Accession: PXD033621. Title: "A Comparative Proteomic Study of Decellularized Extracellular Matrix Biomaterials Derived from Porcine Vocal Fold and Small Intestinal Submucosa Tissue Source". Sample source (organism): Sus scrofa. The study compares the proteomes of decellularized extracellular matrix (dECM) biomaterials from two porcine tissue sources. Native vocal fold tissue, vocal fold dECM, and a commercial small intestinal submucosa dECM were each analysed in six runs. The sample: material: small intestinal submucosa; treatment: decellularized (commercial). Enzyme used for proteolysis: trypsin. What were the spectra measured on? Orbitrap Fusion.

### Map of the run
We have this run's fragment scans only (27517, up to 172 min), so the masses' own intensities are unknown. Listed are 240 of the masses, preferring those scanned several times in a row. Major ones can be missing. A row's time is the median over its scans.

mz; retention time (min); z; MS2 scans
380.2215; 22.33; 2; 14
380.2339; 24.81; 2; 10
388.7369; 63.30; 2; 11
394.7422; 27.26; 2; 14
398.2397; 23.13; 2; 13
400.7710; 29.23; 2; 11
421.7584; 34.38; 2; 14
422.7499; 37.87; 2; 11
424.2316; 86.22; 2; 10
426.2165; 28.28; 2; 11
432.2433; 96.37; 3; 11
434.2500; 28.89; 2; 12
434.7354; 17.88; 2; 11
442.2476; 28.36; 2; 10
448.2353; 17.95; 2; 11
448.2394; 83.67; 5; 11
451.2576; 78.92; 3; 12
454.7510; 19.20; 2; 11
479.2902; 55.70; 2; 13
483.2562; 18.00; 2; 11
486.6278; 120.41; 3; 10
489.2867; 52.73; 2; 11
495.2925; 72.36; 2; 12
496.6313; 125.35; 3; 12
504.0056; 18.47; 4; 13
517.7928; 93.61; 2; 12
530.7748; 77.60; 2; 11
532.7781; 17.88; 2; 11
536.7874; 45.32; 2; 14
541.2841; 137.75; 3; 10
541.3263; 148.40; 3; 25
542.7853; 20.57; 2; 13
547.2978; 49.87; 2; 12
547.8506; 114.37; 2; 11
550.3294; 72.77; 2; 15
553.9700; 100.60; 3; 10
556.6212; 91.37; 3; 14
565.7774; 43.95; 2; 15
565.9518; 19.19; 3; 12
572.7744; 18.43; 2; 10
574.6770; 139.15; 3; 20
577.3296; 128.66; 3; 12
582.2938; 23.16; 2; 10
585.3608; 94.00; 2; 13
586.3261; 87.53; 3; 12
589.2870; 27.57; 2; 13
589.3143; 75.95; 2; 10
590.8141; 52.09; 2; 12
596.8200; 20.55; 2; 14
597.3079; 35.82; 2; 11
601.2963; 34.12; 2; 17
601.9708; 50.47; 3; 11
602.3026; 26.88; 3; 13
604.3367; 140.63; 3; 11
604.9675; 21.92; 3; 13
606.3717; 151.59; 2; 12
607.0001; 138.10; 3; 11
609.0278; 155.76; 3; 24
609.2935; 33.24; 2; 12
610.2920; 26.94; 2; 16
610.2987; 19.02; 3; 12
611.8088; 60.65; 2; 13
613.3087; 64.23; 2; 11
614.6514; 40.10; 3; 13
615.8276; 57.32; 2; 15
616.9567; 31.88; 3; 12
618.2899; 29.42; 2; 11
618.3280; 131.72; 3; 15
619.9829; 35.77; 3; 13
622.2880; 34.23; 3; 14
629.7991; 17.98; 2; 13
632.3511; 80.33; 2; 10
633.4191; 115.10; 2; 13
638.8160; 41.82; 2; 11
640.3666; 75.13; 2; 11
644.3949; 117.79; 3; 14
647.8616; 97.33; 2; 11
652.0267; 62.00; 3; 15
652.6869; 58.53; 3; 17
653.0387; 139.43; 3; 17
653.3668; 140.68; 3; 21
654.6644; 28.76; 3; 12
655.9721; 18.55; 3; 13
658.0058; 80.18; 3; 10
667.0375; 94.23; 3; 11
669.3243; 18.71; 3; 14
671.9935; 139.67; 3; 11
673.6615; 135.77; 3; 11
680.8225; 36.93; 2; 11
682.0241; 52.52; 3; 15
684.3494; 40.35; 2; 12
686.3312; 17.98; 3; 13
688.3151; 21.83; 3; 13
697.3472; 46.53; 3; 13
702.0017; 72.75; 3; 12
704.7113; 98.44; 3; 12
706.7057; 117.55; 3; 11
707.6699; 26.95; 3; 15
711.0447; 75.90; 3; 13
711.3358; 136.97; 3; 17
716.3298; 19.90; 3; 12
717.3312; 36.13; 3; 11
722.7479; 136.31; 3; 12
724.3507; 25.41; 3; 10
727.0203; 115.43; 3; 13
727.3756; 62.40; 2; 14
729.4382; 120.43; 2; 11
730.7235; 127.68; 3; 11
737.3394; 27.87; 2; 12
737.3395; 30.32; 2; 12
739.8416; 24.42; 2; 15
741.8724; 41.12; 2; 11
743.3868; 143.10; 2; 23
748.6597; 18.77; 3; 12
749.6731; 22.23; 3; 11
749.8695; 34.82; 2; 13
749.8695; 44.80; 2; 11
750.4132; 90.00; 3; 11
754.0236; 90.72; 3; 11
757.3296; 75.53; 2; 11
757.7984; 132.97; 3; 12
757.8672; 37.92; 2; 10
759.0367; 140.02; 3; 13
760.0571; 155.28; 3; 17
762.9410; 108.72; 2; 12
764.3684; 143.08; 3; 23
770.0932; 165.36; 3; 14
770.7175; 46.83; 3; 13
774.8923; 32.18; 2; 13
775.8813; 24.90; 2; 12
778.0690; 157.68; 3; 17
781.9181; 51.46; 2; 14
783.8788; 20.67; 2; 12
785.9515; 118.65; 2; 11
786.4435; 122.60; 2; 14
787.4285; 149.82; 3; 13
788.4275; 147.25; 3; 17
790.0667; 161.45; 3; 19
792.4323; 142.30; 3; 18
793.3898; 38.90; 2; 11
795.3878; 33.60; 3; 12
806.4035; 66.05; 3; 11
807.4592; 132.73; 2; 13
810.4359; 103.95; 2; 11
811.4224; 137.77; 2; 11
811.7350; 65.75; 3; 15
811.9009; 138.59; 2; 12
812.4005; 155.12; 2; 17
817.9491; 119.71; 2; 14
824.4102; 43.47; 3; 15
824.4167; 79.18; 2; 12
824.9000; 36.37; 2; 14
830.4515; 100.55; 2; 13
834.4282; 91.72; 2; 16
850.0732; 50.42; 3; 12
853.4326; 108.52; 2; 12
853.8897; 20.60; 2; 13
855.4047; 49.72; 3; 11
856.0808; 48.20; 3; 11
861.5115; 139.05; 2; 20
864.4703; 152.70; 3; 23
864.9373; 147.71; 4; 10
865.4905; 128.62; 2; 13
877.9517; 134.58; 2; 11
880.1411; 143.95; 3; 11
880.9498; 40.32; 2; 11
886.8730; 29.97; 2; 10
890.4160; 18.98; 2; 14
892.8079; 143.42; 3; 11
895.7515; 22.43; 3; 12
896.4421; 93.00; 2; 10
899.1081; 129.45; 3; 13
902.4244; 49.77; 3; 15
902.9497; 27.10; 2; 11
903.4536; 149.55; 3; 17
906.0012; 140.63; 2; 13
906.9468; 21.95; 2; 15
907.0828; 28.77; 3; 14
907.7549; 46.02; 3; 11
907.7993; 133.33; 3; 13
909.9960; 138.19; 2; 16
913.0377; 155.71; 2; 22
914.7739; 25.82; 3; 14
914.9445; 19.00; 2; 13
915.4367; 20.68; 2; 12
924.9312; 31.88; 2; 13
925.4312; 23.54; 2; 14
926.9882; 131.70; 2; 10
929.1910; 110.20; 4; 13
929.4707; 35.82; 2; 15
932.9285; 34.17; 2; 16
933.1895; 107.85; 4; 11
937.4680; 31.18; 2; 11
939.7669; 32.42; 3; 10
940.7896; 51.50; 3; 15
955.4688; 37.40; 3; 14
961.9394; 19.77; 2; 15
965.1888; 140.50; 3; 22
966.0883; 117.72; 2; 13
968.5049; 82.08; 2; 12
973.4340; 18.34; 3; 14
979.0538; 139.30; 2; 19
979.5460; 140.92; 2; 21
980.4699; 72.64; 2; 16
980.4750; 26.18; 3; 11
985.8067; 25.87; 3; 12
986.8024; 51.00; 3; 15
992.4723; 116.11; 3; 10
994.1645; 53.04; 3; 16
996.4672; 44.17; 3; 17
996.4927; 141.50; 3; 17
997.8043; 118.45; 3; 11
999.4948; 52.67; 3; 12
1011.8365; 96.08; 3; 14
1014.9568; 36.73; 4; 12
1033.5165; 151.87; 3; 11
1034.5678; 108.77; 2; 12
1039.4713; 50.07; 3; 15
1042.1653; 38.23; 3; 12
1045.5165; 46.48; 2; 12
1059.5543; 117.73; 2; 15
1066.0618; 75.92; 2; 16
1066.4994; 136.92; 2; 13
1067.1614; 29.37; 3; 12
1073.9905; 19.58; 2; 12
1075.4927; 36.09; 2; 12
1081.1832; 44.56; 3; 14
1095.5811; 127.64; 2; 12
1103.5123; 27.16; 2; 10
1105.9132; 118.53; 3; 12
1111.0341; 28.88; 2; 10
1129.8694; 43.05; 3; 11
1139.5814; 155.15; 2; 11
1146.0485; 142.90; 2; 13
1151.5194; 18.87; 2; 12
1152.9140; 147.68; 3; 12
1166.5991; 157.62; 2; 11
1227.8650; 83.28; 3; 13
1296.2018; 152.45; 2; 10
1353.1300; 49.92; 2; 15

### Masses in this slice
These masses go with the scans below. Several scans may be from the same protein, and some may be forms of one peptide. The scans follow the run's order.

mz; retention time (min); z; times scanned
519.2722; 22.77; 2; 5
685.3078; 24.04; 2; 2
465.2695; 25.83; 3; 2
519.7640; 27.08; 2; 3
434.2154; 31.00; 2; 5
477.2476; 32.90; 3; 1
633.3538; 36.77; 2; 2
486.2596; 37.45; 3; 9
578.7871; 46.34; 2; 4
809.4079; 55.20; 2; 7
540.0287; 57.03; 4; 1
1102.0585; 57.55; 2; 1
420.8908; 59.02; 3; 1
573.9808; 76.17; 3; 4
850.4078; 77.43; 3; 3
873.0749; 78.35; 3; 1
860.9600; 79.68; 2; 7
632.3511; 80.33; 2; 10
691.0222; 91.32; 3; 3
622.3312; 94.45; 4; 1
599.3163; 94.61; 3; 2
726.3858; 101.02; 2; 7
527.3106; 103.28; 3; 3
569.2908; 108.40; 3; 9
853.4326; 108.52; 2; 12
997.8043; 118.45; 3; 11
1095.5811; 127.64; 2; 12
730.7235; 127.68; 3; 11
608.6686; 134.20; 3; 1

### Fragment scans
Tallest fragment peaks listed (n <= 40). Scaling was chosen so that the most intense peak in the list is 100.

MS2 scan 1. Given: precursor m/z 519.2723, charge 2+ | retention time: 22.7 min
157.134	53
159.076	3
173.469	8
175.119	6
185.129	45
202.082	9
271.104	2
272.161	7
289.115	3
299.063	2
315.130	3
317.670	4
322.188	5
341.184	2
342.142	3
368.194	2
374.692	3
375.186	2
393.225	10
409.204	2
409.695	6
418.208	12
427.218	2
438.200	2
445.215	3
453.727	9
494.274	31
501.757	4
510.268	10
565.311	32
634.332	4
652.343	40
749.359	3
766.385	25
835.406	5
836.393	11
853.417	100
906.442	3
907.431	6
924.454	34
Labelled peaks: 175.119: y1+ +R, 322.188: y2+ +F, 393.225: y3+ +A, 494.274: y4+ +T, 565.311: y5+ +A, 652.343: y6+ +S, 766.385: y7+ +N, 853.417: y8+ +S, 924.454: y9+ +A, 185.129: b2+ +IA, 272.161: b3+ +S, 634.332: y6-H2O+, 317.670: y6-H2O++, 749.359: y7-NH3+, 374.692: y7-H2O++, 375.186: y7-NH3++, 835.406: y8-H2O+, 836.393: y8-NH3+, 418.208: y8-H2O++, 906.442: y9-H2O+, 907.431: y9-NH3+, 453.727: y9-H2O++, 368.194: b4-H2O+, 157.134: a2+, 510.268: p-H2O++, 159.076: internal-AS, 202.082: internal-SN, 271.104: internal-SNS-H2O, 289.115: internal-SNS
ID: IASNSATAFR
Conf.: 99%
Protein: Collagen alpha-3(VI) chain (COL6A3, A0A8D0XST9)

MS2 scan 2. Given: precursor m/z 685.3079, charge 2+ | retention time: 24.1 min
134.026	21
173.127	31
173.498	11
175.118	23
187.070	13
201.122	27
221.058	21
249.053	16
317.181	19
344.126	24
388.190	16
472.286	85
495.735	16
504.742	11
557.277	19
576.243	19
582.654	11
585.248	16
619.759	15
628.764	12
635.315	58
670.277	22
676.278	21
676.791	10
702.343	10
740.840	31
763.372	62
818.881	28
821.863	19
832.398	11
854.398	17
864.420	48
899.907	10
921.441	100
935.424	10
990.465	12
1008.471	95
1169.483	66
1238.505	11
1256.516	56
Labelled peaks: 175.118: y1+ +R, 472.286: y4+ +PTV, 635.315: y5+ +M[Dioxidation], 763.372: y6+ +Q, 864.420: y7+ +T, 921.441: y8+ +G, 1008.471: y9+ +S, 504.742: y9++, 1169.483: y10+ +C[Carboxymethyl], 585.248: y10++, 1256.516: y11+ +S, 628.764: y11++, 201.122: b2+ +IS, 990.465: y9-H2O+, 495.735: y9-H2O++, 576.243: y10-H2O++, 1238.505: y11-H2O+, 619.759: y11-H2O++, 344.126: b3-H2O+, 173.127: a2+, 676.791: p-NH3++, 221.058: internal-SC[Carboxymethyl]-CO, 249.053: internal-SC[Carboxymethyl]
ID: ISC[Carboxymethyl]SGTQM[Dioxidation]PTVR
Conf.: 90%
Protein: Collagen alpha-3(VI) chain (COL6A3, A0A8D0XST9)

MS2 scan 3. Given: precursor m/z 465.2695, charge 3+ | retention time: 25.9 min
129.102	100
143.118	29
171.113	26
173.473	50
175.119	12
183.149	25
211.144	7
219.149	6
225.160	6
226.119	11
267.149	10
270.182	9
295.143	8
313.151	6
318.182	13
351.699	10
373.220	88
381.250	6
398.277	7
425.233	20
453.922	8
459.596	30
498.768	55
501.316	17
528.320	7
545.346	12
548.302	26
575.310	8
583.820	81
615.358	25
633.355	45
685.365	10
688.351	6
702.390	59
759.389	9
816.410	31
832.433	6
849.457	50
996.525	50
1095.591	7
Labelled peaks: 175.119: y1+ +R, 373.220: y3+ +PT, 501.316: y4+ +K, 615.358: y5+ +N, 702.390: y6+ +S, 351.699: y6++, 849.457: y7+ +F, 425.233: y7++, 996.525: y8+ +F, 498.768: y8++, 1095.591: y9+ +V, 548.302: y9++, 583.820: y10++ +A, 633.355: y11++ +V, 398.277: b4+, 545.346: b5+ +F, 685.365: y6-NH3+, 832.433: y7-NH3+, 575.310: y10-NH3++, 211.144: b2-NH3+, 381.250: b4-NH3+, 528.320: b5-NH3+, 459.596: p-NH3+++, 143.118: internal-VA-CO, 171.113: internal-VA, 267.149: internal-FF-CO, 270.182: internal-VAV, 295.143: internal-FF, 318.182: internal-AVF
ID: KVAVFFSNKPTR
Conf.: 99%
Protein: Collagen alpha-3(VI) chain (COL6A3, A0A8D0XST9)

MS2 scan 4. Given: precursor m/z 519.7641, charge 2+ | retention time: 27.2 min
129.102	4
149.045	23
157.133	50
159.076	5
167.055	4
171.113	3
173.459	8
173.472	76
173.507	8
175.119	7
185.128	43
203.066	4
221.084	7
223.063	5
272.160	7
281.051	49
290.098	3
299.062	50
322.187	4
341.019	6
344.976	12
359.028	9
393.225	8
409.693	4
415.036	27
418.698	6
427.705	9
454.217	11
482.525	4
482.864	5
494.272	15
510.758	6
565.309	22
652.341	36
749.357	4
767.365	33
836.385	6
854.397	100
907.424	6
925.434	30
Against scan 1, the neutral mass is about 0.98 Da heavier. Recurring here: scan 1's b2+, b3+, y1+, y2+, y3+, y4+, y5+ and y6+. Shifted by that mass: that scan's y7+ to 767.365, y8+ to 854.397, y9+ to 925.434.
Labelled peaks: 175.119: y1+ +R, 322.187: y2+ +F, 393.225: y3+ +A, 494.272: y4+ +T, 565.309: y5+ +A, 652.341: y6+ +S, 767.365: y7+ +N[Deamidated], 854.397: y8+ +S, 427.705: y8++, 925.434: y9+ +A, 185.128: b2+ +IA, 272.160: b3+ +S, 749.357: y7-H2O+, 836.385: y8-H2O+, 418.698: y8-H2O++, 907.424: y9-H2O+, 454.217: y9-H2O++, 157.133: a2+, 510.758: p-H2O++, 159.076: internal-AS, 203.066: internal-SN[Deamidated], 290.098: internal-SN[Deamidated]S
ID: IASN[Deamidated]SATAFR
Conf.: 99%
Protein: Collagen alpha-3(VI) chain (COL6A3, A0A8D0XST9)

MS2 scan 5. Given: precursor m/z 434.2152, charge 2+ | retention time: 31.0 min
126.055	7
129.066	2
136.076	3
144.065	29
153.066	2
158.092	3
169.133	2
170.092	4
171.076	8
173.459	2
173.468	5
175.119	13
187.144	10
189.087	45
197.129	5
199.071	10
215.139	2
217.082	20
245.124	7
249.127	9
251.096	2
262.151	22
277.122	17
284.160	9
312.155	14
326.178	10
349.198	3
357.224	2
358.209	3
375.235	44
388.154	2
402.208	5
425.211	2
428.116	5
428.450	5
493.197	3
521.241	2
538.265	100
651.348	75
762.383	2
Labelled peaks: 175.119: y1+ +R, 262.151: y2+ +S, 375.235: y3+ +I, 538.265: y4+ +M[Dioxidation], 651.348: y5+ +L, 326.178: y5++, 217.082: b2+ +DT, 493.197: b4+ +LM[Dioxidation], 158.092: y1-NH3+, 245.124: y2-NH3+, 357.224: y3-H2O+, 358.209: y3-NH3+, 521.241: y4-NH3+, 199.071: b2-H2O+, 312.155: b3-H2O+, 189.087: a2+, 425.211: p-H2O++, 187.144: internal-TL-CO, 197.129: internal-TL-H2O, 215.139: internal-TL, 249.127: internal-LM[Dioxidation]-CO, 277.122: internal-LM[Dioxidation]
ID: DTLM[Dioxidation]ISR
Conf.: 90%
Protein: IgG heavy chain (IGHG, L8B0W0)

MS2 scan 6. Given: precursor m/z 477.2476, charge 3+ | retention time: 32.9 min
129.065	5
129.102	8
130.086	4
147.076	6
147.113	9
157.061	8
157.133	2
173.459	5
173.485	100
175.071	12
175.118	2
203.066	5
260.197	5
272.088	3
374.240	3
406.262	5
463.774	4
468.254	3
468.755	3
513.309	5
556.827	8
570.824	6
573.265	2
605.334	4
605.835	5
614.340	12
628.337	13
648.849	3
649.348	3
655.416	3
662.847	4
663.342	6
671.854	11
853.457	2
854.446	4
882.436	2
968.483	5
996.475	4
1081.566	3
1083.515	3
Labelled peaks: 147.113: y1+ +K, 260.197: y2+ +L, 374.240: y3+ +N, 655.416: y6+ +PAL, 406.262: y7++ +R, 463.774: y8++ +D, 513.309: y9++ +V, 570.824: y10++ +S[Formyl], 628.337: y11++ +D, 671.854: y12++ +S, 175.071: b2+ +SS, 129.102: y1-H2O+, 130.086: y1-NH3+, 662.847: y12-H2O++, 663.342: y12-NH3++, 157.061: b2-H2O+, 272.088: b3-H2O+, 147.076: a2+, 468.254: internal-VDRP
ID: SSDS[Formyl]VDRPALNLK
Conf.: 85%
Other possibilities: something unlisted [15%]
Protein: Collagen alpha-3(VI) chain (COL6A3, A0A8D0XST9)

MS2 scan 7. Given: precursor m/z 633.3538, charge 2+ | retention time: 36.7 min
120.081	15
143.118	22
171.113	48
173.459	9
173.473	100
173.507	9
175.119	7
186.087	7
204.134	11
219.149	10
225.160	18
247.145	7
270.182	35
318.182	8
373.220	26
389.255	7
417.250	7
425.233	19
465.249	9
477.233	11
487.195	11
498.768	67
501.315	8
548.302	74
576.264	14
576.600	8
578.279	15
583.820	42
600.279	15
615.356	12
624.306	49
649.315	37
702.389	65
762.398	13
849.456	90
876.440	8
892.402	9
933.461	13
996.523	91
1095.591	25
Against scan 3, the neutral mass is about 128.09 Da lighter. Recurring here: scan 3's y6+, y7+, y7++, y8+, y8++, y9+, y9++ and y10++. Moved by the same mass: scan 3's b4+ to 270.182 (b3+ here), b5+ to 417.250 (b4+ here).
Labelled peaks: 175.119: y1+ +R, 373.220: y3+ +PT, 501.315: y4+ +K, 615.356: y5+ +N, 702.389: y6+ +S, 849.456: y7+ +F, 425.233: y7++, 996.523: y8+ +F, 498.768: y8++, 1095.591: y9+ +V, 548.302: y9++, 583.820: y10++ +A, 171.113: b2+ +VA, 270.182: b3+ +V, 417.250: b4+ +F, 143.118: a2+, 389.255: a4+, 219.149: internal-VF-CO, 247.145: internal-VF, 318.182: internal-AVF, 465.249: internal-AVFF, 120.081: imm. F
ID: VAVFFSNKPTR
Conf.: 99%
Protein: Collagen alpha-3(VI) chain (COL6A3, A0A8D0XST9)
Apparently also in the isolation window: QGFGNIATSADGK [z=2] - 186.087: b2+, 204.134: y2+, 477.233: y5+, 578.279: y6+, 649.315: y7+, 762.398: y8+, 876.440: y9+, 933.461: y10+

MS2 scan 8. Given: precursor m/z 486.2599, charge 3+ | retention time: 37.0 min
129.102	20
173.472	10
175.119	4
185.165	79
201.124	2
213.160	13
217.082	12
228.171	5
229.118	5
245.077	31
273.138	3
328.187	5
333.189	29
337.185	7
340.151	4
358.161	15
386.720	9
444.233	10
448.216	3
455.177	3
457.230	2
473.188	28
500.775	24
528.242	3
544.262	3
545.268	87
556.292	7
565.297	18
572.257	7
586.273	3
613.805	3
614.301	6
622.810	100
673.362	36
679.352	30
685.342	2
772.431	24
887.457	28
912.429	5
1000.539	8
Labelled peaks: 175.119: y1+ +R, 333.189: y3+ +GT, 448.216: y4+ +D, 545.268: y5+ +P, 273.138: y5++, 673.362: y6+ +K, 337.185: y6++, 772.431: y7+ +V, 386.720: y7++, 887.457: y8+ +D, 444.233: y8++, 1000.539: y9+ +L, 500.775: y9++, 565.297: y10++ +E, 622.810: y11++ +D, 679.352: y12++ +I, 213.160: b2+ +VI, 328.187: b3+ +D, 457.230: b4+ +E, 685.342: b6+ +LD, 528.242: y5-NH3+, 556.292: y10-H2O++, 613.805: y11-H2O++, 614.301: y11-NH3++, 185.165: a2+, 201.124: internal-ID-CO, 217.082: internal-DE-CO, 228.171: internal-VK, 229.118: internal-ID, 245.077: internal-DE, 340.151: internal-IDE-H2O, 358.161: internal-IDE, 473.188: internal-DELD
ID: VIDELDVKPDGTR
Conf.: 99%
Protein: Collagen alpha-3(VI) chain (COL6A3, A0A8D0XST9)

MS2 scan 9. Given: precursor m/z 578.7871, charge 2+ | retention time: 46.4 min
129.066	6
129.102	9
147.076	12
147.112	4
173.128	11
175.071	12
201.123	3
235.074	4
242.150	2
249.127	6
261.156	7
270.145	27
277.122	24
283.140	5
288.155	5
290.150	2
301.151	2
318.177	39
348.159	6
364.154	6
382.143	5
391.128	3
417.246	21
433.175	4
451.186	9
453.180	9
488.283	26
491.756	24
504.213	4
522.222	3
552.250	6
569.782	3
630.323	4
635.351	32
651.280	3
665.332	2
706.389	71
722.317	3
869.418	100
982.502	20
Labelled peaks: 147.112: y1+ +K, 261.156: y2+ +N, 318.177: y3+ +G, 417.246: y4+ +V, 488.283: y5+ +A, 635.351: y6+ +F, 706.389: y7+ +A, 869.418: y8+ +M[Dioxidation], 982.502: y9+ +I, 491.756: y9++, 175.071: b2+ +SS, 288.155: b3+ +I, 451.186: b4+ +M[Dioxidation], 522.222: b5+ +A, 129.102: y1-H2O+, 301.151: y3-NH3+, 270.145: b3-H2O+, 433.175: b4-H2O+, 504.213: b5-H2O+, 651.280: b6-H2O+, 722.317: b7-H2O+, 147.076: a2+, 569.782: p-H2O++, 173.128: internal-SI-CO, 201.123: internal-SI, 235.074: internal-M[Dioxidation]A, 249.127: internal-IM[Dioxidation]-CO, 277.122: internal-IM[Dioxidation], 290.150: internal-AFA, 348.159: internal-IM[Dioxidation]A, 364.154: internal-SIM[Dioxidation], 382.143: internal-M[Dioxidation]AF, 453.180: internal-M[Dioxidation]AFA
ID: SSIM[Dioxidation]AFAVGNK
Conf.: 90%
Protein: Collagen alpha-3(VI) chain (COL6A3, A0A8D0XST9)

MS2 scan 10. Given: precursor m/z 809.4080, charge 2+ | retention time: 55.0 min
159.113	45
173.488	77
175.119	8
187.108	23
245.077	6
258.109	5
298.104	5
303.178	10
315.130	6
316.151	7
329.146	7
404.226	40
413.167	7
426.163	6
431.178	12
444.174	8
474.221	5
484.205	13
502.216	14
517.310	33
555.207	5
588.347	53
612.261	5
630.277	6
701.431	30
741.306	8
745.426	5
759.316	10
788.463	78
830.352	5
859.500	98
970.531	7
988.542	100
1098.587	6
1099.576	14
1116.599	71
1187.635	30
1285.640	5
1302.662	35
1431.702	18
Labelled peaks: 175.119: y1+ +R, 303.178: y2+ +Q, 404.226: y3+ +T, 517.310: y4+ +L, 588.347: y5+ +A, 701.431: y6+ +L, 788.463: y7+ +S, 859.500: y8+ +A, 988.542: y9+ +E, 1116.599: y10+ +Q, 1187.635: y11+ +A, 1302.662: y12+ +D, 1431.702: y13+ +E, 187.108: b2+ +SV, 316.151: b3+ +E, 431.178: b4+ +D, 502.216: b5+ +A, 630.277: b6+ +Q, 759.316: b7+ +E, 830.352: b8+ +A, 970.531: y9-H2O+, 1098.587: y10-H2O+, 1099.576: y10-NH3+, 1285.640: y12-NH3+, 413.167: b4-H2O+, 484.205: b5-H2O+, 612.261: b6-H2O+, 741.306: b7-H2O+, 159.113: a2+, 474.221: a5+, 245.077: internal-ED, 258.109: internal-QE, 315.130: internal-DAQ, 329.146: internal-AQE, 444.174: internal-EDAQ
ID: SVEDAQEASLALTQR
Conf.: 99%
Protein: Collagen alpha-3(VI) chain (COL6A3, A0A8D0XST9)

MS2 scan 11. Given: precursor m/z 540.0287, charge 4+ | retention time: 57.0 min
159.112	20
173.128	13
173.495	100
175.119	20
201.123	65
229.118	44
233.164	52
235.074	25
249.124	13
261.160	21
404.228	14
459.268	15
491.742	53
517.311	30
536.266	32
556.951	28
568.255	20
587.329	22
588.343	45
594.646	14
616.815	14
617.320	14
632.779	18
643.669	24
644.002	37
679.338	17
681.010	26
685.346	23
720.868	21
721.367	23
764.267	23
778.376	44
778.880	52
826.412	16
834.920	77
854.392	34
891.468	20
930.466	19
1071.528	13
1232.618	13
Labelled peaks: 175.119: y1+ +R, 459.268: y4+ +NAV, 587.329: y5+ +Q, 930.466: y8+ +DEV, 1232.618: y11+ +SSK, 616.815: y11++, 685.346: y12++ +H, 720.868: y13++ +A, 778.376: y14++ +N[Deamidated], 834.920: y15++ +L, 556.951: y15+++, 891.468: y16++ +L, 594.646: y16+++, 643.669: y17+++ +F, 229.118: b2+ +VE, 826.412: y15-NH3++, 201.123: a2+, 233.164: internal-FL-CO, 261.160: internal-FL, 617.320: y11++ M+1, 644.002: y17+++ M+1, 721.367: y13++ M+1, 778.880: y14++ M+1
ID: VEFLLN[Deamidated]AHSSKDEVQNAVR
Conf.: 98%
Protein: Collagen alpha-3(VI) chain (COL6A3, A0A8D0XST9)

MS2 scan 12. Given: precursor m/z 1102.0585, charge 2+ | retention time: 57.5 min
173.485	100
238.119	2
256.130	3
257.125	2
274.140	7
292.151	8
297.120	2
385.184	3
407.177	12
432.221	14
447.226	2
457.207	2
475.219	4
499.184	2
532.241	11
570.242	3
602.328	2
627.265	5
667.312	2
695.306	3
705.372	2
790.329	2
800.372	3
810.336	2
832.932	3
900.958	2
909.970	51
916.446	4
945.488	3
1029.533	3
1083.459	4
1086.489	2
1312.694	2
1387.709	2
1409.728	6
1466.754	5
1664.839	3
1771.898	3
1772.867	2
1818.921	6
Labelled peaks: 432.221: y4+, 602.328: y6+ +GI, 916.446: y9+ +GEQ, 1029.533: y10+ +I, 1312.694: y13+ +P[Oxidation]GL, 1409.728: y14+ +P, 705.372: y14++, 1466.754: y15+ +G, 1664.839: y17+ +PT, 832.932: y17++, 1818.921: y19+ +PG, 909.970: y19++, 945.488: y20++ +A, 257.125: b3+ +GAQ, 385.184: b5+ +GA, 1771.898: b20+, 900.958: y19-H2O++, 297.120: b4-NH3+, 238.119: internal-GPT-H2O, 256.130: internal-GPT
ID: GAQGAPGPTGPP[Oxidation]GLIGEQGIP[Oxidation]GSR
Conf.: 40%
Other possibilities: something unlisted [60%]
Protein: a variant or close relative of Collagen alpha-3(VI) chain (COL6A3, A0A8D0XST9), if the peptide is right

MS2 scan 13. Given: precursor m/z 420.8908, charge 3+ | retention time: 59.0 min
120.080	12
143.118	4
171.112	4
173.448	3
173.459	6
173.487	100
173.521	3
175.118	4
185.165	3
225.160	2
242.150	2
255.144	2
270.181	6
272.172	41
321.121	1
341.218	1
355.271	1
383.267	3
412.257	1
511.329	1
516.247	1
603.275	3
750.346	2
Labelled peaks: 175.118: y1+ +R, 272.172: y2+ +P, 516.247: y4+ +ED, 603.275: y5+ +S, 750.346: y6+ +F, 171.112: b2+ +VA, 270.181: b3+ +V, 383.267: b4+ +I, 511.329: b5+ +Q, 255.144: y2-NH3+, 143.118: a2+, 355.271: a4+, 242.150: internal-IQ, 341.218: internal-VIQ, 412.257: internal-AVIQ, 120.080: imm. F
ID: VAVIQFSEDPR
Conf.: 99%
Protein: Collagen alpha-3(VI) chain (COL6A3, A0A8D0XST9)

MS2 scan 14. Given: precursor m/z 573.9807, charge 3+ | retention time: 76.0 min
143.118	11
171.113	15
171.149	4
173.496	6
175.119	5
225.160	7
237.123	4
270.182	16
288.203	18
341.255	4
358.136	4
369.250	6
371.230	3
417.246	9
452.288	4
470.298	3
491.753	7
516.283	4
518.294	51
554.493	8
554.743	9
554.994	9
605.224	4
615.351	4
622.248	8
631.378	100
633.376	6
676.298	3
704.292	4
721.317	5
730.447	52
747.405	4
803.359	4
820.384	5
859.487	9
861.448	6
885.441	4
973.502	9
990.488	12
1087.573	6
Labelled peaks: 175.119: y1+ +R, 288.203: y2+ +I, 417.246: y3+ +E, 518.294: y4+ +T, 631.378: y5+ +I, 730.447: y6+ +V, 859.487: y7+ +E, 1087.573: y9+ +NN, 171.113: b2+ +VA, 270.182: b3+ +V, 369.250: b4+ +V, 470.298: b5+ +T, 747.405: b7+ +YN, 861.448: b8+ +N, 990.488: b9+ +E, 452.288: b5-H2O+, 615.351: b6-H2O+, 143.118: a2+, 341.255: a4+, 358.136: internal-NNE, 371.230: internal-AVVT
ID: VAVVTYNNEVITEIR
Conf.: 99%
Protein: Collagen alpha-3(VI) chain (COL6A3, A0A8D0XST9)

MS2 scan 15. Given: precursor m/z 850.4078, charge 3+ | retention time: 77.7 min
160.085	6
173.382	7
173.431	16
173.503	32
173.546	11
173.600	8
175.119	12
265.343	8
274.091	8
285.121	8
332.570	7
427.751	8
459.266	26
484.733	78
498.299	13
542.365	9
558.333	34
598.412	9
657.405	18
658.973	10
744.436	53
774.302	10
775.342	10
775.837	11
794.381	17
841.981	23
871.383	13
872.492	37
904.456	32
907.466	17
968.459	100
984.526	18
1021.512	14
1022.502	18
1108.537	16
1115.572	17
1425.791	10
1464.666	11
Labelled peaks: no assignments
ID: no reliable match

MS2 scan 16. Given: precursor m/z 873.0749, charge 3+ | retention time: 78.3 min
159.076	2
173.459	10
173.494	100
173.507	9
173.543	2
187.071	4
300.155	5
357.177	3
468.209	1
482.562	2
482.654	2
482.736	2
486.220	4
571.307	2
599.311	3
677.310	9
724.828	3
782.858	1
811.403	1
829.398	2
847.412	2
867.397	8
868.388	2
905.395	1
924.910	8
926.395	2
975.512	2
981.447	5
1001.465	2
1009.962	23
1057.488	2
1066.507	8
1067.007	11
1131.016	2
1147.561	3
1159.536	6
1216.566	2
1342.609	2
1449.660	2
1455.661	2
Labelled peaks: 677.310: y7+, 847.412: y9+ +GL, 975.512: y10+ +K, 1147.561: y12+ +GD, 724.828: y15++ +GED, 867.397: y18++ +GLD, 924.910: y19++ +D, 981.447: y20++ +L, 1009.962: y21++ +G, 1066.507: y22++ +I, 1131.016: y23++ +E, 1159.536: y24++ +G, 187.071: b2+ +GE, 300.155: b3+ +L, 357.177: b4+ +G, 486.220: b5+ +E, 829.398: y9-H2O+, 468.209: b5-H2O+, 159.076: a2+, 1067.007: y22++ M+1
ID: GELGEIGLDGLDGEDGDKGLP[Oxidation]GTSGDK
Conf.: 65%
Other possibilities: something unlisted [35%]
Protein: Collagen alpha-3(VI) chain (COL6A3, A0A8D0XST9), if the peptide is right

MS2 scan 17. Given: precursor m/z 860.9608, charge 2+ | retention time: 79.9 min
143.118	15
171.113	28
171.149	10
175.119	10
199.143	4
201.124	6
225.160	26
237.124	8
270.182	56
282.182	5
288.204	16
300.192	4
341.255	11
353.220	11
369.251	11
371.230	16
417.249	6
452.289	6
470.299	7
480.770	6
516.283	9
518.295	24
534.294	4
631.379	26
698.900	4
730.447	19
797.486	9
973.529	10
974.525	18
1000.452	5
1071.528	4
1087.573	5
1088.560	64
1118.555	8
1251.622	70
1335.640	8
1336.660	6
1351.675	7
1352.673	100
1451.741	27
Relative to scan 14, this peptide measures about 0.99 Da heavier. The peaks in common include that scan's b4+, b5+, y1+, y2+, y3+, y4+, y5+ and y6+. Moved by the same mass: that scan's y9+ to 1088.560.
Labelled peaks: 175.119: y1+ +R, 288.204: y2+ +I, 417.249: y3+ +E, 518.295: y4+ +T, 631.379: y5+ +I, 730.447: y6+ +V, 974.525: y8+ +N[Deamidated]E, 1088.560: y9+ +N, 1251.622: y10+ +Y, 1352.673: y11+ +T, 1451.741: y12+ +V, 171.113: b2+ +VA, 270.182: b3+ +V, 369.251: b4+ +V, 470.299: b5+ +T, 1071.528: y9-NH3+, 1335.640: y11-NH3+, 452.289: b5-H2O+, 143.118: a2+, 341.255: a4+, 171.149: internal-VV-CO, 199.143: internal-VV, 201.124: internal-VT, 282.182: internal-VVT-H2O, 300.192: internal-VVT, 371.230: internal-AVVT
ID: VAVVTYNN[Deamidated]EVITEIR
Conf.: 65%
Other possibilities: VAVVTYN[Deamidated]NEVITEIR [30%]
These differ only in where the modification sits.
Protein: Collagen alpha-3(VI) chain (COL6A3, A0A8D0XST9)

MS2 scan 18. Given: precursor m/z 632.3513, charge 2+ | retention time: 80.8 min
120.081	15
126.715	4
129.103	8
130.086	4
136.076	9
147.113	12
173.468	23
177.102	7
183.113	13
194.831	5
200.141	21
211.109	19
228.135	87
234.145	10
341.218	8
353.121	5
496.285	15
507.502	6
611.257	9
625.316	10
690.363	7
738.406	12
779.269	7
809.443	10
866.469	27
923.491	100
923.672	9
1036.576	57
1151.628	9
Labelled peaks: 147.113: y1+ +K, 234.145: y2+ +S, 496.285: y4+ +YV, 625.316: y5+ +E, 738.406: y6+ +L, 809.443: y7+ +A, 866.469: y8+ +G, 923.491: y9+ +G, 1036.576: y10+ +I, 228.135: b2+ +IN, 341.218: b3+ +I, 129.103: y1-H2O+, 130.086: y1-NH3+, 211.109: b2-NH3+, 200.141: a2+, 136.076: imm. Y
ID: INIGGALEYVSK
Conf.: 99%
Protein: Collagen alpha-3(VI) chain (COL6A3, A0A8D0XST9)

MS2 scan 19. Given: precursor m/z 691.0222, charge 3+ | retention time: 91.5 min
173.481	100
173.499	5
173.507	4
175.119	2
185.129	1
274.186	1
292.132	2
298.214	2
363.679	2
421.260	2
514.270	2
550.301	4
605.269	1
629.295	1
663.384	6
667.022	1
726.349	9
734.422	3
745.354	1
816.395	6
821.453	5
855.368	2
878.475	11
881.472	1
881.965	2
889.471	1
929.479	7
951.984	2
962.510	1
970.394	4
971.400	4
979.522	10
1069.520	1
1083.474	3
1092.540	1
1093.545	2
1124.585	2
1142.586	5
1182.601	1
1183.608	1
Labelled peaks: 175.119: y1+ +R, 274.186: y2+ +V, 421.260: y3+ +F, 550.301: y4+ +E, 663.384: y5+ +L, 734.422: y6+ +A, 821.453: y7+ +S, 878.475: y8+ +G, 979.522: y9+ +T, 1142.586: y10+ +Y, 962.510: y18++, 745.354: b7+, 816.395: b8+ +A, 929.479: b9+ +L, 1092.540: b10+ +Y, 1124.585: y10-H2O+, 1093.545: b10+ M+1
ID: M[Oxidation]KP[Oxidation]LDGAALYTGSALEFVR
Conf.: 60%
Other possibilities: something unlisted [40%]
Protein: Collagen alpha-3(VI) chain (COL6A3, A0A8D0XST9), if the peptide is right

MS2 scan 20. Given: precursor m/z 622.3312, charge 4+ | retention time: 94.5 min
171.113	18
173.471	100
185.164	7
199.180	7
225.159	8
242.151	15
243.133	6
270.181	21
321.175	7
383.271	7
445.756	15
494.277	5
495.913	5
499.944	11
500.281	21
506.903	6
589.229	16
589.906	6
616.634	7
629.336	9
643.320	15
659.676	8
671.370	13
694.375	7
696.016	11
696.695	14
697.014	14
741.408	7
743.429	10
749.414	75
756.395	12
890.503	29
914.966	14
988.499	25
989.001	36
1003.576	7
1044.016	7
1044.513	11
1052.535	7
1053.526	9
Compared with scan 13, this peptide measures about 1225.65 Da heavier. Recurring here: that scan's b2+, b3+ and b4+.
Labelled peaks: 321.175: y3+ +SSK, 643.320: y6+ +NAH, 756.395: y7+ +L, 749.414: y13++, 499.944: y13+++, 914.966: y16++ +SED, 988.499: y17++ +F, 1052.535: y18++ +Q, 171.113: b2+ +VA, 270.181: b3+ +V, 383.271: b4+ +I, 671.370: b12++, 1044.016: y18-NH3++, 989.001: y17++ M+1, 1044.513: y18-NH3++ M+1
ID: VAVIQFSEDPRVEFLLNAHSSK
Conf.: 90%
Protein: Collagen alpha-3(VI) chain (COL6A3, A0A8D0XST9)

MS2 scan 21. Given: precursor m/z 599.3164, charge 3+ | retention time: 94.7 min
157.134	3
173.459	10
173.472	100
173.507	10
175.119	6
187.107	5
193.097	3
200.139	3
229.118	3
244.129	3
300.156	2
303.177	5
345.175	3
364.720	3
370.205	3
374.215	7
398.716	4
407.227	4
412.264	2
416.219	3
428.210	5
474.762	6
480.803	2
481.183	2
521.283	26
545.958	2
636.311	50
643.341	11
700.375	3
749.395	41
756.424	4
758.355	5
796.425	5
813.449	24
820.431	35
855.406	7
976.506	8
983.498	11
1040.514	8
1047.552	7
Labelled peaks: 175.119: y1+ +R, 303.177: y2+ +Q, 374.215: y3+ +A, 521.283: y4+ +F, 636.311: y5+ +D, 749.395: y6+ +L, 820.431: y7+ +A, 983.498: y8+ +Y, 1040.514: y9+ +G, 345.175: b3+ +TGK[Carboxymethyl], 416.219: b4+ +A, 643.341: b6+ +LN, 756.424: b7+ +L, 813.449: b8+ +G, 407.227: b8++, 976.506: b9+ +Y, 1047.552: b10+ +A, 370.205: b7-NH3++, 796.425: b8-NH3+, 398.716: b8-NH3++, 229.118: internal-LD, 244.129: internal-GK[Carboxymethyl], 300.156: internal-ALD
ID: TGK[Carboxymethyl]ALNLGYALDFAQR
Conf.: 70%
Other possibilities: something unlisted [30%]
Protein: Collagen alpha-3(VI) chain (COL6A3, A0A8D0XST9), if the peptide is right

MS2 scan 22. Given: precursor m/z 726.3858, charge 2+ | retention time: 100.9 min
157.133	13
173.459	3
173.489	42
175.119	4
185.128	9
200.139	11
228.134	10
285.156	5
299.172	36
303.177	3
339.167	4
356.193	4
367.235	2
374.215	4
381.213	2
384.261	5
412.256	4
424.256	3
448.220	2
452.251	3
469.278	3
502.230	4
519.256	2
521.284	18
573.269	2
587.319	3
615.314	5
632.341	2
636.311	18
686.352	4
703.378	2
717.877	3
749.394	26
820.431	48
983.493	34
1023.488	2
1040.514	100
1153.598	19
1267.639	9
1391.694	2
Labelled peaks: 175.119: y1+ +R, 303.177: y2+ +Q, 374.215: y3+ +A, 521.284: y4+ +F, 636.311: y5+ +D, 749.394: y6+ +L, 820.431: y7+ +A, 983.493: y8+ +Y, 1040.514: y9+ +G, 1153.598: y10+ +L, 1267.639: y11+ +N, 185.128: b2+ +AL, 299.172: b3+ +N, 412.256: b4+ +L, 469.278: b5+ +G, 632.341: b6+ +Y, 703.378: b7+ +A, 1023.488: y9-NH3+, 452.251: b5-NH3+, 615.314: b6-NH3+, 686.352: b7-NH3+, 157.133: a2+, 384.261: a4+, 717.877: p-NH3++, 200.139: internal-LN-CO, 228.134: internal-LN, 285.156: internal-NLG, 448.220: internal-NLGY
ID: ALNLGYALDFAQR
Conf.: 99%
Protein: Collagen alpha-3(VI) chain (COL6A3, A0A8D0XST9)

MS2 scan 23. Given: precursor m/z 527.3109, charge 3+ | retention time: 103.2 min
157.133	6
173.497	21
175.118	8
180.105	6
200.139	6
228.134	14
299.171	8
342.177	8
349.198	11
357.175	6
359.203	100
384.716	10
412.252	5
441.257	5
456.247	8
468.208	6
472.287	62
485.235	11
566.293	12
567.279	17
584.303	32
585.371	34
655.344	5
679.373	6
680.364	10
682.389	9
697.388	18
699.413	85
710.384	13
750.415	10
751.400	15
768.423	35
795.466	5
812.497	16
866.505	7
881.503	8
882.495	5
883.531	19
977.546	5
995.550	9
Labelled peaks: 175.118: y1+ +R, 359.203: y3+ +PS, 180.105: y3++, 472.287: y4+ +L, 585.371: y5+ +L, 699.413: y6+ +N, 812.497: y7+ +I, 883.531: y8+ +A, 357.175: b3+ +QLD, 485.235: b4+ +Q, 584.303: b5+ +V, 697.388: b6+ +I, 768.423: b7+ +A, 881.503: b8+ +I, 995.550: b9+ +N, 342.177: y3-NH3+, 228.134: y4-NH3++, 682.389: y6-NH3+, 795.466: y7-NH3+, 866.505: y8-NH3+, 468.208: b4-NH3+, 566.293: b5-H2O+, 567.279: b5-NH3+, 679.373: b6-H2O+, 680.364: b6-NH3+, 750.415: b7-H2O+, 751.400: b7-NH3+, 977.546: b9-H2O+, 299.171: internal-AIN, 412.252: internal-QVIA, 456.247: internal-LDQV
ID: QLDQVIAINLLPSR
Conf.: 99%
Protein: Fibrinogen alpha chain (A0A8D1JIP8)

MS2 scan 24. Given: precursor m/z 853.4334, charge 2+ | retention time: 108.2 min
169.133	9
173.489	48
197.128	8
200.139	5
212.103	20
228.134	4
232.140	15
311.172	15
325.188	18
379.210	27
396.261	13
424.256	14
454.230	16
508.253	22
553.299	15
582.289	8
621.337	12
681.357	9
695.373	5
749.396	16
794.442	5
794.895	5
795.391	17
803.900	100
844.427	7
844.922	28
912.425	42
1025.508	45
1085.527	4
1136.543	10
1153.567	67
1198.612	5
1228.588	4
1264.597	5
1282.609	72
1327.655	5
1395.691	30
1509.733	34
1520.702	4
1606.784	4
Labelled peaks: 232.140: y2+ +GR, 379.210: y3+ +F, 508.253: y4+ +E, 621.337: y5+ +L, 749.396: y6+ +Q, 912.425: y7+ +M[Dioxidation], 1025.508: y8+ +L, 1153.567: y9+ +Q, 1282.609: y10+ +E, 1395.691: y11+ +L, 1509.733: y12+ +N, 1606.784: y13+ +P, 803.900: y13++, 197.128: b2+ +VP, 311.172: b3+ +N, 424.256: b4+ +L, 553.299: b5+ +E, 681.357: b6+ +Q, 794.442: b7+ +L, 1085.527: b9+ +M[Dioxidation]Q, 1198.612: b10+ +L, 1327.655: b11+ +E, 1136.543: y9-NH3+, 1264.597: y10-H2O+, 794.895: y13-H2O++, 795.391: y13-NH3++, 169.133: a2+, 396.261: a4+, 844.427: p-H2O++, 844.922: p-NH3++, 200.139: internal-NL-CO, 212.103: internal-PN, 228.134: internal-NL, 325.188: internal-PNL, 454.230: internal-PNLE, 582.289: internal-PNLEQ, 695.373: internal-PNLEQL
ID: VPNLEQLM[Dioxidation]QLEFGR
Conf.: 90%
Protein: Collagen alpha-3(VI) chain (COL6A3, A0A8D0XST9)

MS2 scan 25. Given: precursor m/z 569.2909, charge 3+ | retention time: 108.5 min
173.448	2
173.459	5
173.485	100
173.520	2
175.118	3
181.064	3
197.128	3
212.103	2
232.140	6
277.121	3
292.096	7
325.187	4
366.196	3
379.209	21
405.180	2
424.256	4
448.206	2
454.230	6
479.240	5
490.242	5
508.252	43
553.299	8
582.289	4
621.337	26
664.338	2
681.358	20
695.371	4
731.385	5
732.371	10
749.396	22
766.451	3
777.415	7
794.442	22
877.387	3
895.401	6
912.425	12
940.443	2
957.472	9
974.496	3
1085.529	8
The same neutral mass as scan 24, at another charge and at about the same time. Shared peaks include scan 24's b7+, b9+, y2+, y3+, y4+, y5+, y6+ and y7+.
Labelled peaks: 175.118: y1+ +R, 232.140: y2+ +G, 379.209: y3+ +F, 508.252: y4+ +E, 621.337: y5+ +L, 749.396: y6+ +Q, 912.425: y7+ +M[Dioxidation], 197.128: b2+ +VP, 424.256: b4+ +NL, 553.299: b5+ +E, 681.358: b6+ +Q, 794.442: b7+ +L, 957.472: b8+ +M[Dioxidation], 1085.529: b9+ +Q, 490.242: y4-H2O+, 731.385: y6-H2O+, 732.371: y6-NH3+, 366.196: y6-H2O++, 895.401: y7-NH3+, 448.206: y7-NH3++, 777.415: b7-NH3+, 940.443: b8-NH3+, 766.451: a7+, 212.103: internal-PN, 277.121: internal-LM[Dioxidation], 292.096: internal-M[Dioxidation]Q, 325.187: internal-PNL, 405.180: internal-QLM[Dioxidation], 454.230: internal-PNLE, 582.289: internal-PNLEQ, 695.371: internal-PNLEQL
ID: VPNLEQLM[Dioxidation]QLEFGR
Conf.: 90%
Protein: Collagen alpha-3(VI) chain (COL6A3, A0A8D0XST9)

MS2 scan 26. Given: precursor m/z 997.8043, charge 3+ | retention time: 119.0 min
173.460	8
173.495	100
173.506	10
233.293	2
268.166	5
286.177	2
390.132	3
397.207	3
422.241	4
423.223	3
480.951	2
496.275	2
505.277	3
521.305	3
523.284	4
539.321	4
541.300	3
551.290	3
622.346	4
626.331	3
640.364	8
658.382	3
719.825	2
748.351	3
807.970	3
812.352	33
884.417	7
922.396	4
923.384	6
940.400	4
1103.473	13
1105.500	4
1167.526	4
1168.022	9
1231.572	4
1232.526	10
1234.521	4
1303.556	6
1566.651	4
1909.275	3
Labelled peaks: 423.223: y3+ +FEK, 812.352: y6+ +P[Oxidation]EM[Oxidation], 940.400: y7+ +Q, 1103.473: y8+ +Y, 1232.526: y9+ +E, 1303.556: y10+ +A, 1167.526: y20++, 286.177: b3+ +VSV, 658.382: b7+, 748.351: y6-CH4SO+, 922.396: y7-H2O+, 923.384: y7-NH3+, 268.166: b3-H2O+, 539.321: b6-H2O+, 640.364: b7-H2O+, 390.132: internal-P[Oxidation]EM[Oxidation], 397.207: internal-PVEA, 422.241: internal-PAGPV, 1168.022: y20++ M+1
ID: VSVVATTPAGPVEAFDFAEYQP[Oxidation]EM[Oxidation]FEK
Conf.: 40%
Other possibilities: something unlisted [60%]
Protein: Collagen alpha-3(VI) chain (COL6A3, A0A8D0XST9), if the peptide is right

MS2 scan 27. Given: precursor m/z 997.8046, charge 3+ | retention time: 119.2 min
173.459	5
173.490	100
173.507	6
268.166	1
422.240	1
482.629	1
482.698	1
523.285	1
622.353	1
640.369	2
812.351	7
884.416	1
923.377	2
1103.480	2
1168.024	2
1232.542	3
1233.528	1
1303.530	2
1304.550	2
Labelled peaks: 812.351: y6+, 1103.480: y8+ +YQ, 1303.530: y10+ +AE, 923.377: y7-NH3+, 268.166: b3-H2O+, 640.369: b7-H2O+
ID: VSVVATTPAGPVEAFDFAEYQP[Oxidation]EM[Oxidation]FEK
Conf.: 35%
Other possibilities: something unlisted [65%]
Protein: Collagen alpha-3(VI) chain (COL6A3, A0A8D0XST9), if the peptide is right

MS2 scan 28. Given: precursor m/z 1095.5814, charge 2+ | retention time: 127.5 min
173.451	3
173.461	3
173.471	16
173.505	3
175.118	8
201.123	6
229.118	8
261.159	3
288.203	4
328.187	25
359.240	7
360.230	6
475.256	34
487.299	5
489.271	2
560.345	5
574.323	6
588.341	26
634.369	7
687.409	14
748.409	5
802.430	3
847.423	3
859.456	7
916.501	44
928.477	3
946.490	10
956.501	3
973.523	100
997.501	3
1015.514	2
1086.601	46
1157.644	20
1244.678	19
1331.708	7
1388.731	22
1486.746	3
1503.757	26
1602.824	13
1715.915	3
Labelled peaks: 175.118: y1+ +R, 288.203: y2+ +I, 359.240: y3+ +A, 487.299: y4+ +Q, 634.369: y5+ +F, 748.409: y6+ +N, 916.501: y8+ +PA, 973.523: y9+ +G, 1086.601: y10+ +L, 1157.644: y11+ +A, 1244.678: y12+ +S, 1331.708: y13+ +S, 1388.731: y14+ +G, 1503.757: y15+ +D, 1602.824: y16+ +V, 1715.915: y17+ +L, 229.118: b2+ +DI, 328.187: b3+ +V, 475.256: b4+ +F, 588.341: b5+ +L, 687.409: b6+ +V, 802.430: b7+ +D, 859.456: b8+ +G, 946.490: b9+ +S, 956.501: y9-NH3+, 928.477: b9-H2O+, 1015.514: b10-H2O+, 201.123: a2+, 560.345: a5+, 261.159: internal-FL, 360.230: internal-IVF
ID: DIVFLVDGSSALGPANFQAIR
Conf.: 99%
Protein: Collagen alpha-3(VI) chain (COL6A3, A0A8D0XST9)

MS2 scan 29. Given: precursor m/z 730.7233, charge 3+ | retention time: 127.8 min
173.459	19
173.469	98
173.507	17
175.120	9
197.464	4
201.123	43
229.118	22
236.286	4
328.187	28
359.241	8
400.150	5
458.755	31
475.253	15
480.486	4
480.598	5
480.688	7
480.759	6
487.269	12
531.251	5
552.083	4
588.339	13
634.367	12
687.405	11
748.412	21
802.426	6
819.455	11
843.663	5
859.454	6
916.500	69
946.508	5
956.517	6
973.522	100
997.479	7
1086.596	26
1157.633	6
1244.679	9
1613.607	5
The same neutral mass as scan 28, at another charge and at about the same time. Recurring here: that scan's y3+, y5+, y6+, y8+, y9+, y10+, y11+ and y12+.
Labelled peaks: 175.120: y1+ +R, 359.241: y3+ +AI, 634.367: y5+ +FQ, 748.412: y6+ +N, 819.455: y7+ +A, 916.500: y8+ +P, 458.755: y8++, 973.522: y9+ +G, 487.269: y9++, 1086.596: y10+ +L, 1157.633: y11+ +A, 1244.679: y12+ +S, 229.118: b2+ +DI, 328.187: b3+ +V, 475.253: b4+ +F, 588.339: b5+ +L, 687.405: b6+ +V, 802.426: b7+ +D, 859.454: b8+ +G, 201.123: a2+
ID: DIVFLVDGSSALGPANFQAIR
Conf.: 99%
Protein: Collagen alpha-3(VI) chain (COL6A3, A0A8D0XST9)

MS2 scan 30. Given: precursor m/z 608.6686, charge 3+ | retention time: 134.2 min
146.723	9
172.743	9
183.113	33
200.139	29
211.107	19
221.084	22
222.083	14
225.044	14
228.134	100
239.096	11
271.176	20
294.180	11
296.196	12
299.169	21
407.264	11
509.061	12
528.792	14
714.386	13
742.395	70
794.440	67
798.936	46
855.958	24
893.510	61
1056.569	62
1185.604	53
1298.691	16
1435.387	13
Compared with scan 18, the neutral mass is about 560.30 Da heavier. Shared peaks include that scan's b2+. Shifted by that mass: that scan's y2+ to 794.440 (y6+ here), y4+ to 1056.569 (y8+ here), y5+ to 1185.604 (y9+ here), y6+ to 1298.691 (y10+ here).
Labelled peaks: 294.180: y2+ +FK, 407.264: y3+ +I, 794.440: y6+ +SK[Carboxymethyl]N, 893.510: y7+ +V, 1056.569: y8+ +Y, 528.792: y8++, 1185.604: y9+ +E, 1298.691: y10+ +L, 742.395: y13++ +GGA, 798.936: y14++ +I, 855.958: y15++ +N, 228.134: b2+ +IN, 211.107: b2-NH3+, 200.139: a2+, 299.169: internal-IGGA
ID: INIGGALEYVSK[Carboxymethyl]NIFK
Conf.: 70%
Other possibilities: something unlisted [30%]
Protein: Collagen alpha-3(VI) chain (COL6A3, A0A8D0XST9), if the peptide is right

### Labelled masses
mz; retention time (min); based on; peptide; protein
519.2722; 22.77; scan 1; IASNSATAFR; COL6A3
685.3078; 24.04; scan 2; ISC[Carboxymethyl]SGTQM[Dioxidation]PTVR; COL6A3
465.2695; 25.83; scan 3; KVAVFFSNKPTR; COL6A3
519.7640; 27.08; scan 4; IASN[Deamidated]SATAFR; COL6A3
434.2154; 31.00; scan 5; DTLM[Dioxidation]ISR; IGHG
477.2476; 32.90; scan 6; SSDS[Formyl]VDRPALNLK; COL6A3
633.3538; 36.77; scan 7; VAVFFSNKPTR; COL6A3
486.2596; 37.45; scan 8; VIDELDVKPDGTR; COL6A3
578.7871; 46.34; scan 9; SSIM[Dioxidation]AFAVGNK; COL6A3
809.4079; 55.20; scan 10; SVEDAQEASLALTQR; COL6A3
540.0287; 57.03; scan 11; VEFLLN[Deamidated]AHSSKDEVQNAVR; COL6A3
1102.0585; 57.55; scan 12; GAQGAPGPTGPP[Oxidation]GLIGEQGIP[Oxidation]GSR (only a guess); a variant or close relative of COL6A3, if the peptide is right
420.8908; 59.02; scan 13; VAVIQFSEDPR; COL6A3
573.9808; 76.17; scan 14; VAVVTYNNEVITEIR; COL6A3
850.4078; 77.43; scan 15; no label; -
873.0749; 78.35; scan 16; GELGEIGLDGLDGEDGDKGLP[Oxidation]GTSGDK (uncertain); COL6A3, if the peptide is right
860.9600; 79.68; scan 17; VAVVTYNN[Deamidated]EVITEIR (site uncertain); COL6A3
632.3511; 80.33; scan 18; INIGGALEYVSK; COL6A3
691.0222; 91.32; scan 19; M[Oxidation]KP[Oxidation]LDGAALYTGSALEFVR (uncertain); COL6A3, if the peptide is right
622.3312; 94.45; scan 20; VAVIQFSEDPRVEFLLNAHSSK; COL6A3
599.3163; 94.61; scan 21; TGK[Carboxymethyl]ALNLGYALDFAQR (uncertain); COL6A3, if the peptide is right
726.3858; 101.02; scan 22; ALNLGYALDFAQR; COL6A3
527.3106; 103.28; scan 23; QLDQVIAINLLPSR; Fibrinogen alpha chain (A0A8D1JIP8)
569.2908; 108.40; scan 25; VPNLEQLM[Dioxidation]QLEFGR; COL6A3
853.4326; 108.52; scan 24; VPNLEQLM[Dioxidation]QLEFGR; COL6A3
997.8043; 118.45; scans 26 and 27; VSVVATTPAGPVEAFDFAEYQP[Oxidation]EM[Oxidation]FEK (only a guess); COL6A3, if the peptide is right
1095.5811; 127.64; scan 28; DIVFLVDGSSALGPANFQAIR; COL6A3
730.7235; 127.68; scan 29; DIVFLVDGSSALGPANFQAIR; COL6A3
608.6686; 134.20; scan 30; INIGGALEYVSK[Carboxymethyl]NIFK (uncertain); COL6A3, if the peptide is right

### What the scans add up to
- Scans 1, 2, 3, 4, 6, 7, 8, 9, 10, 11, 13, 14, 17, 18, 20, 22, 24, 25, 28 and 29: 16 peptides of Collagen alpha-3(VI) chain (COL6A3, A0A8D0XST9). These scans cover residues 444-464, 574-584, 861-873, 912-924, 951-963, 1270-1299, 1309-1320, 1754-1768, 1788-1797, 1874-1885, 1984-1997, 2444-2458 and 2509-2520 of its 3191 residues. Scans 12, 16, 19, 21, 26, 27 and 30 may belong here too.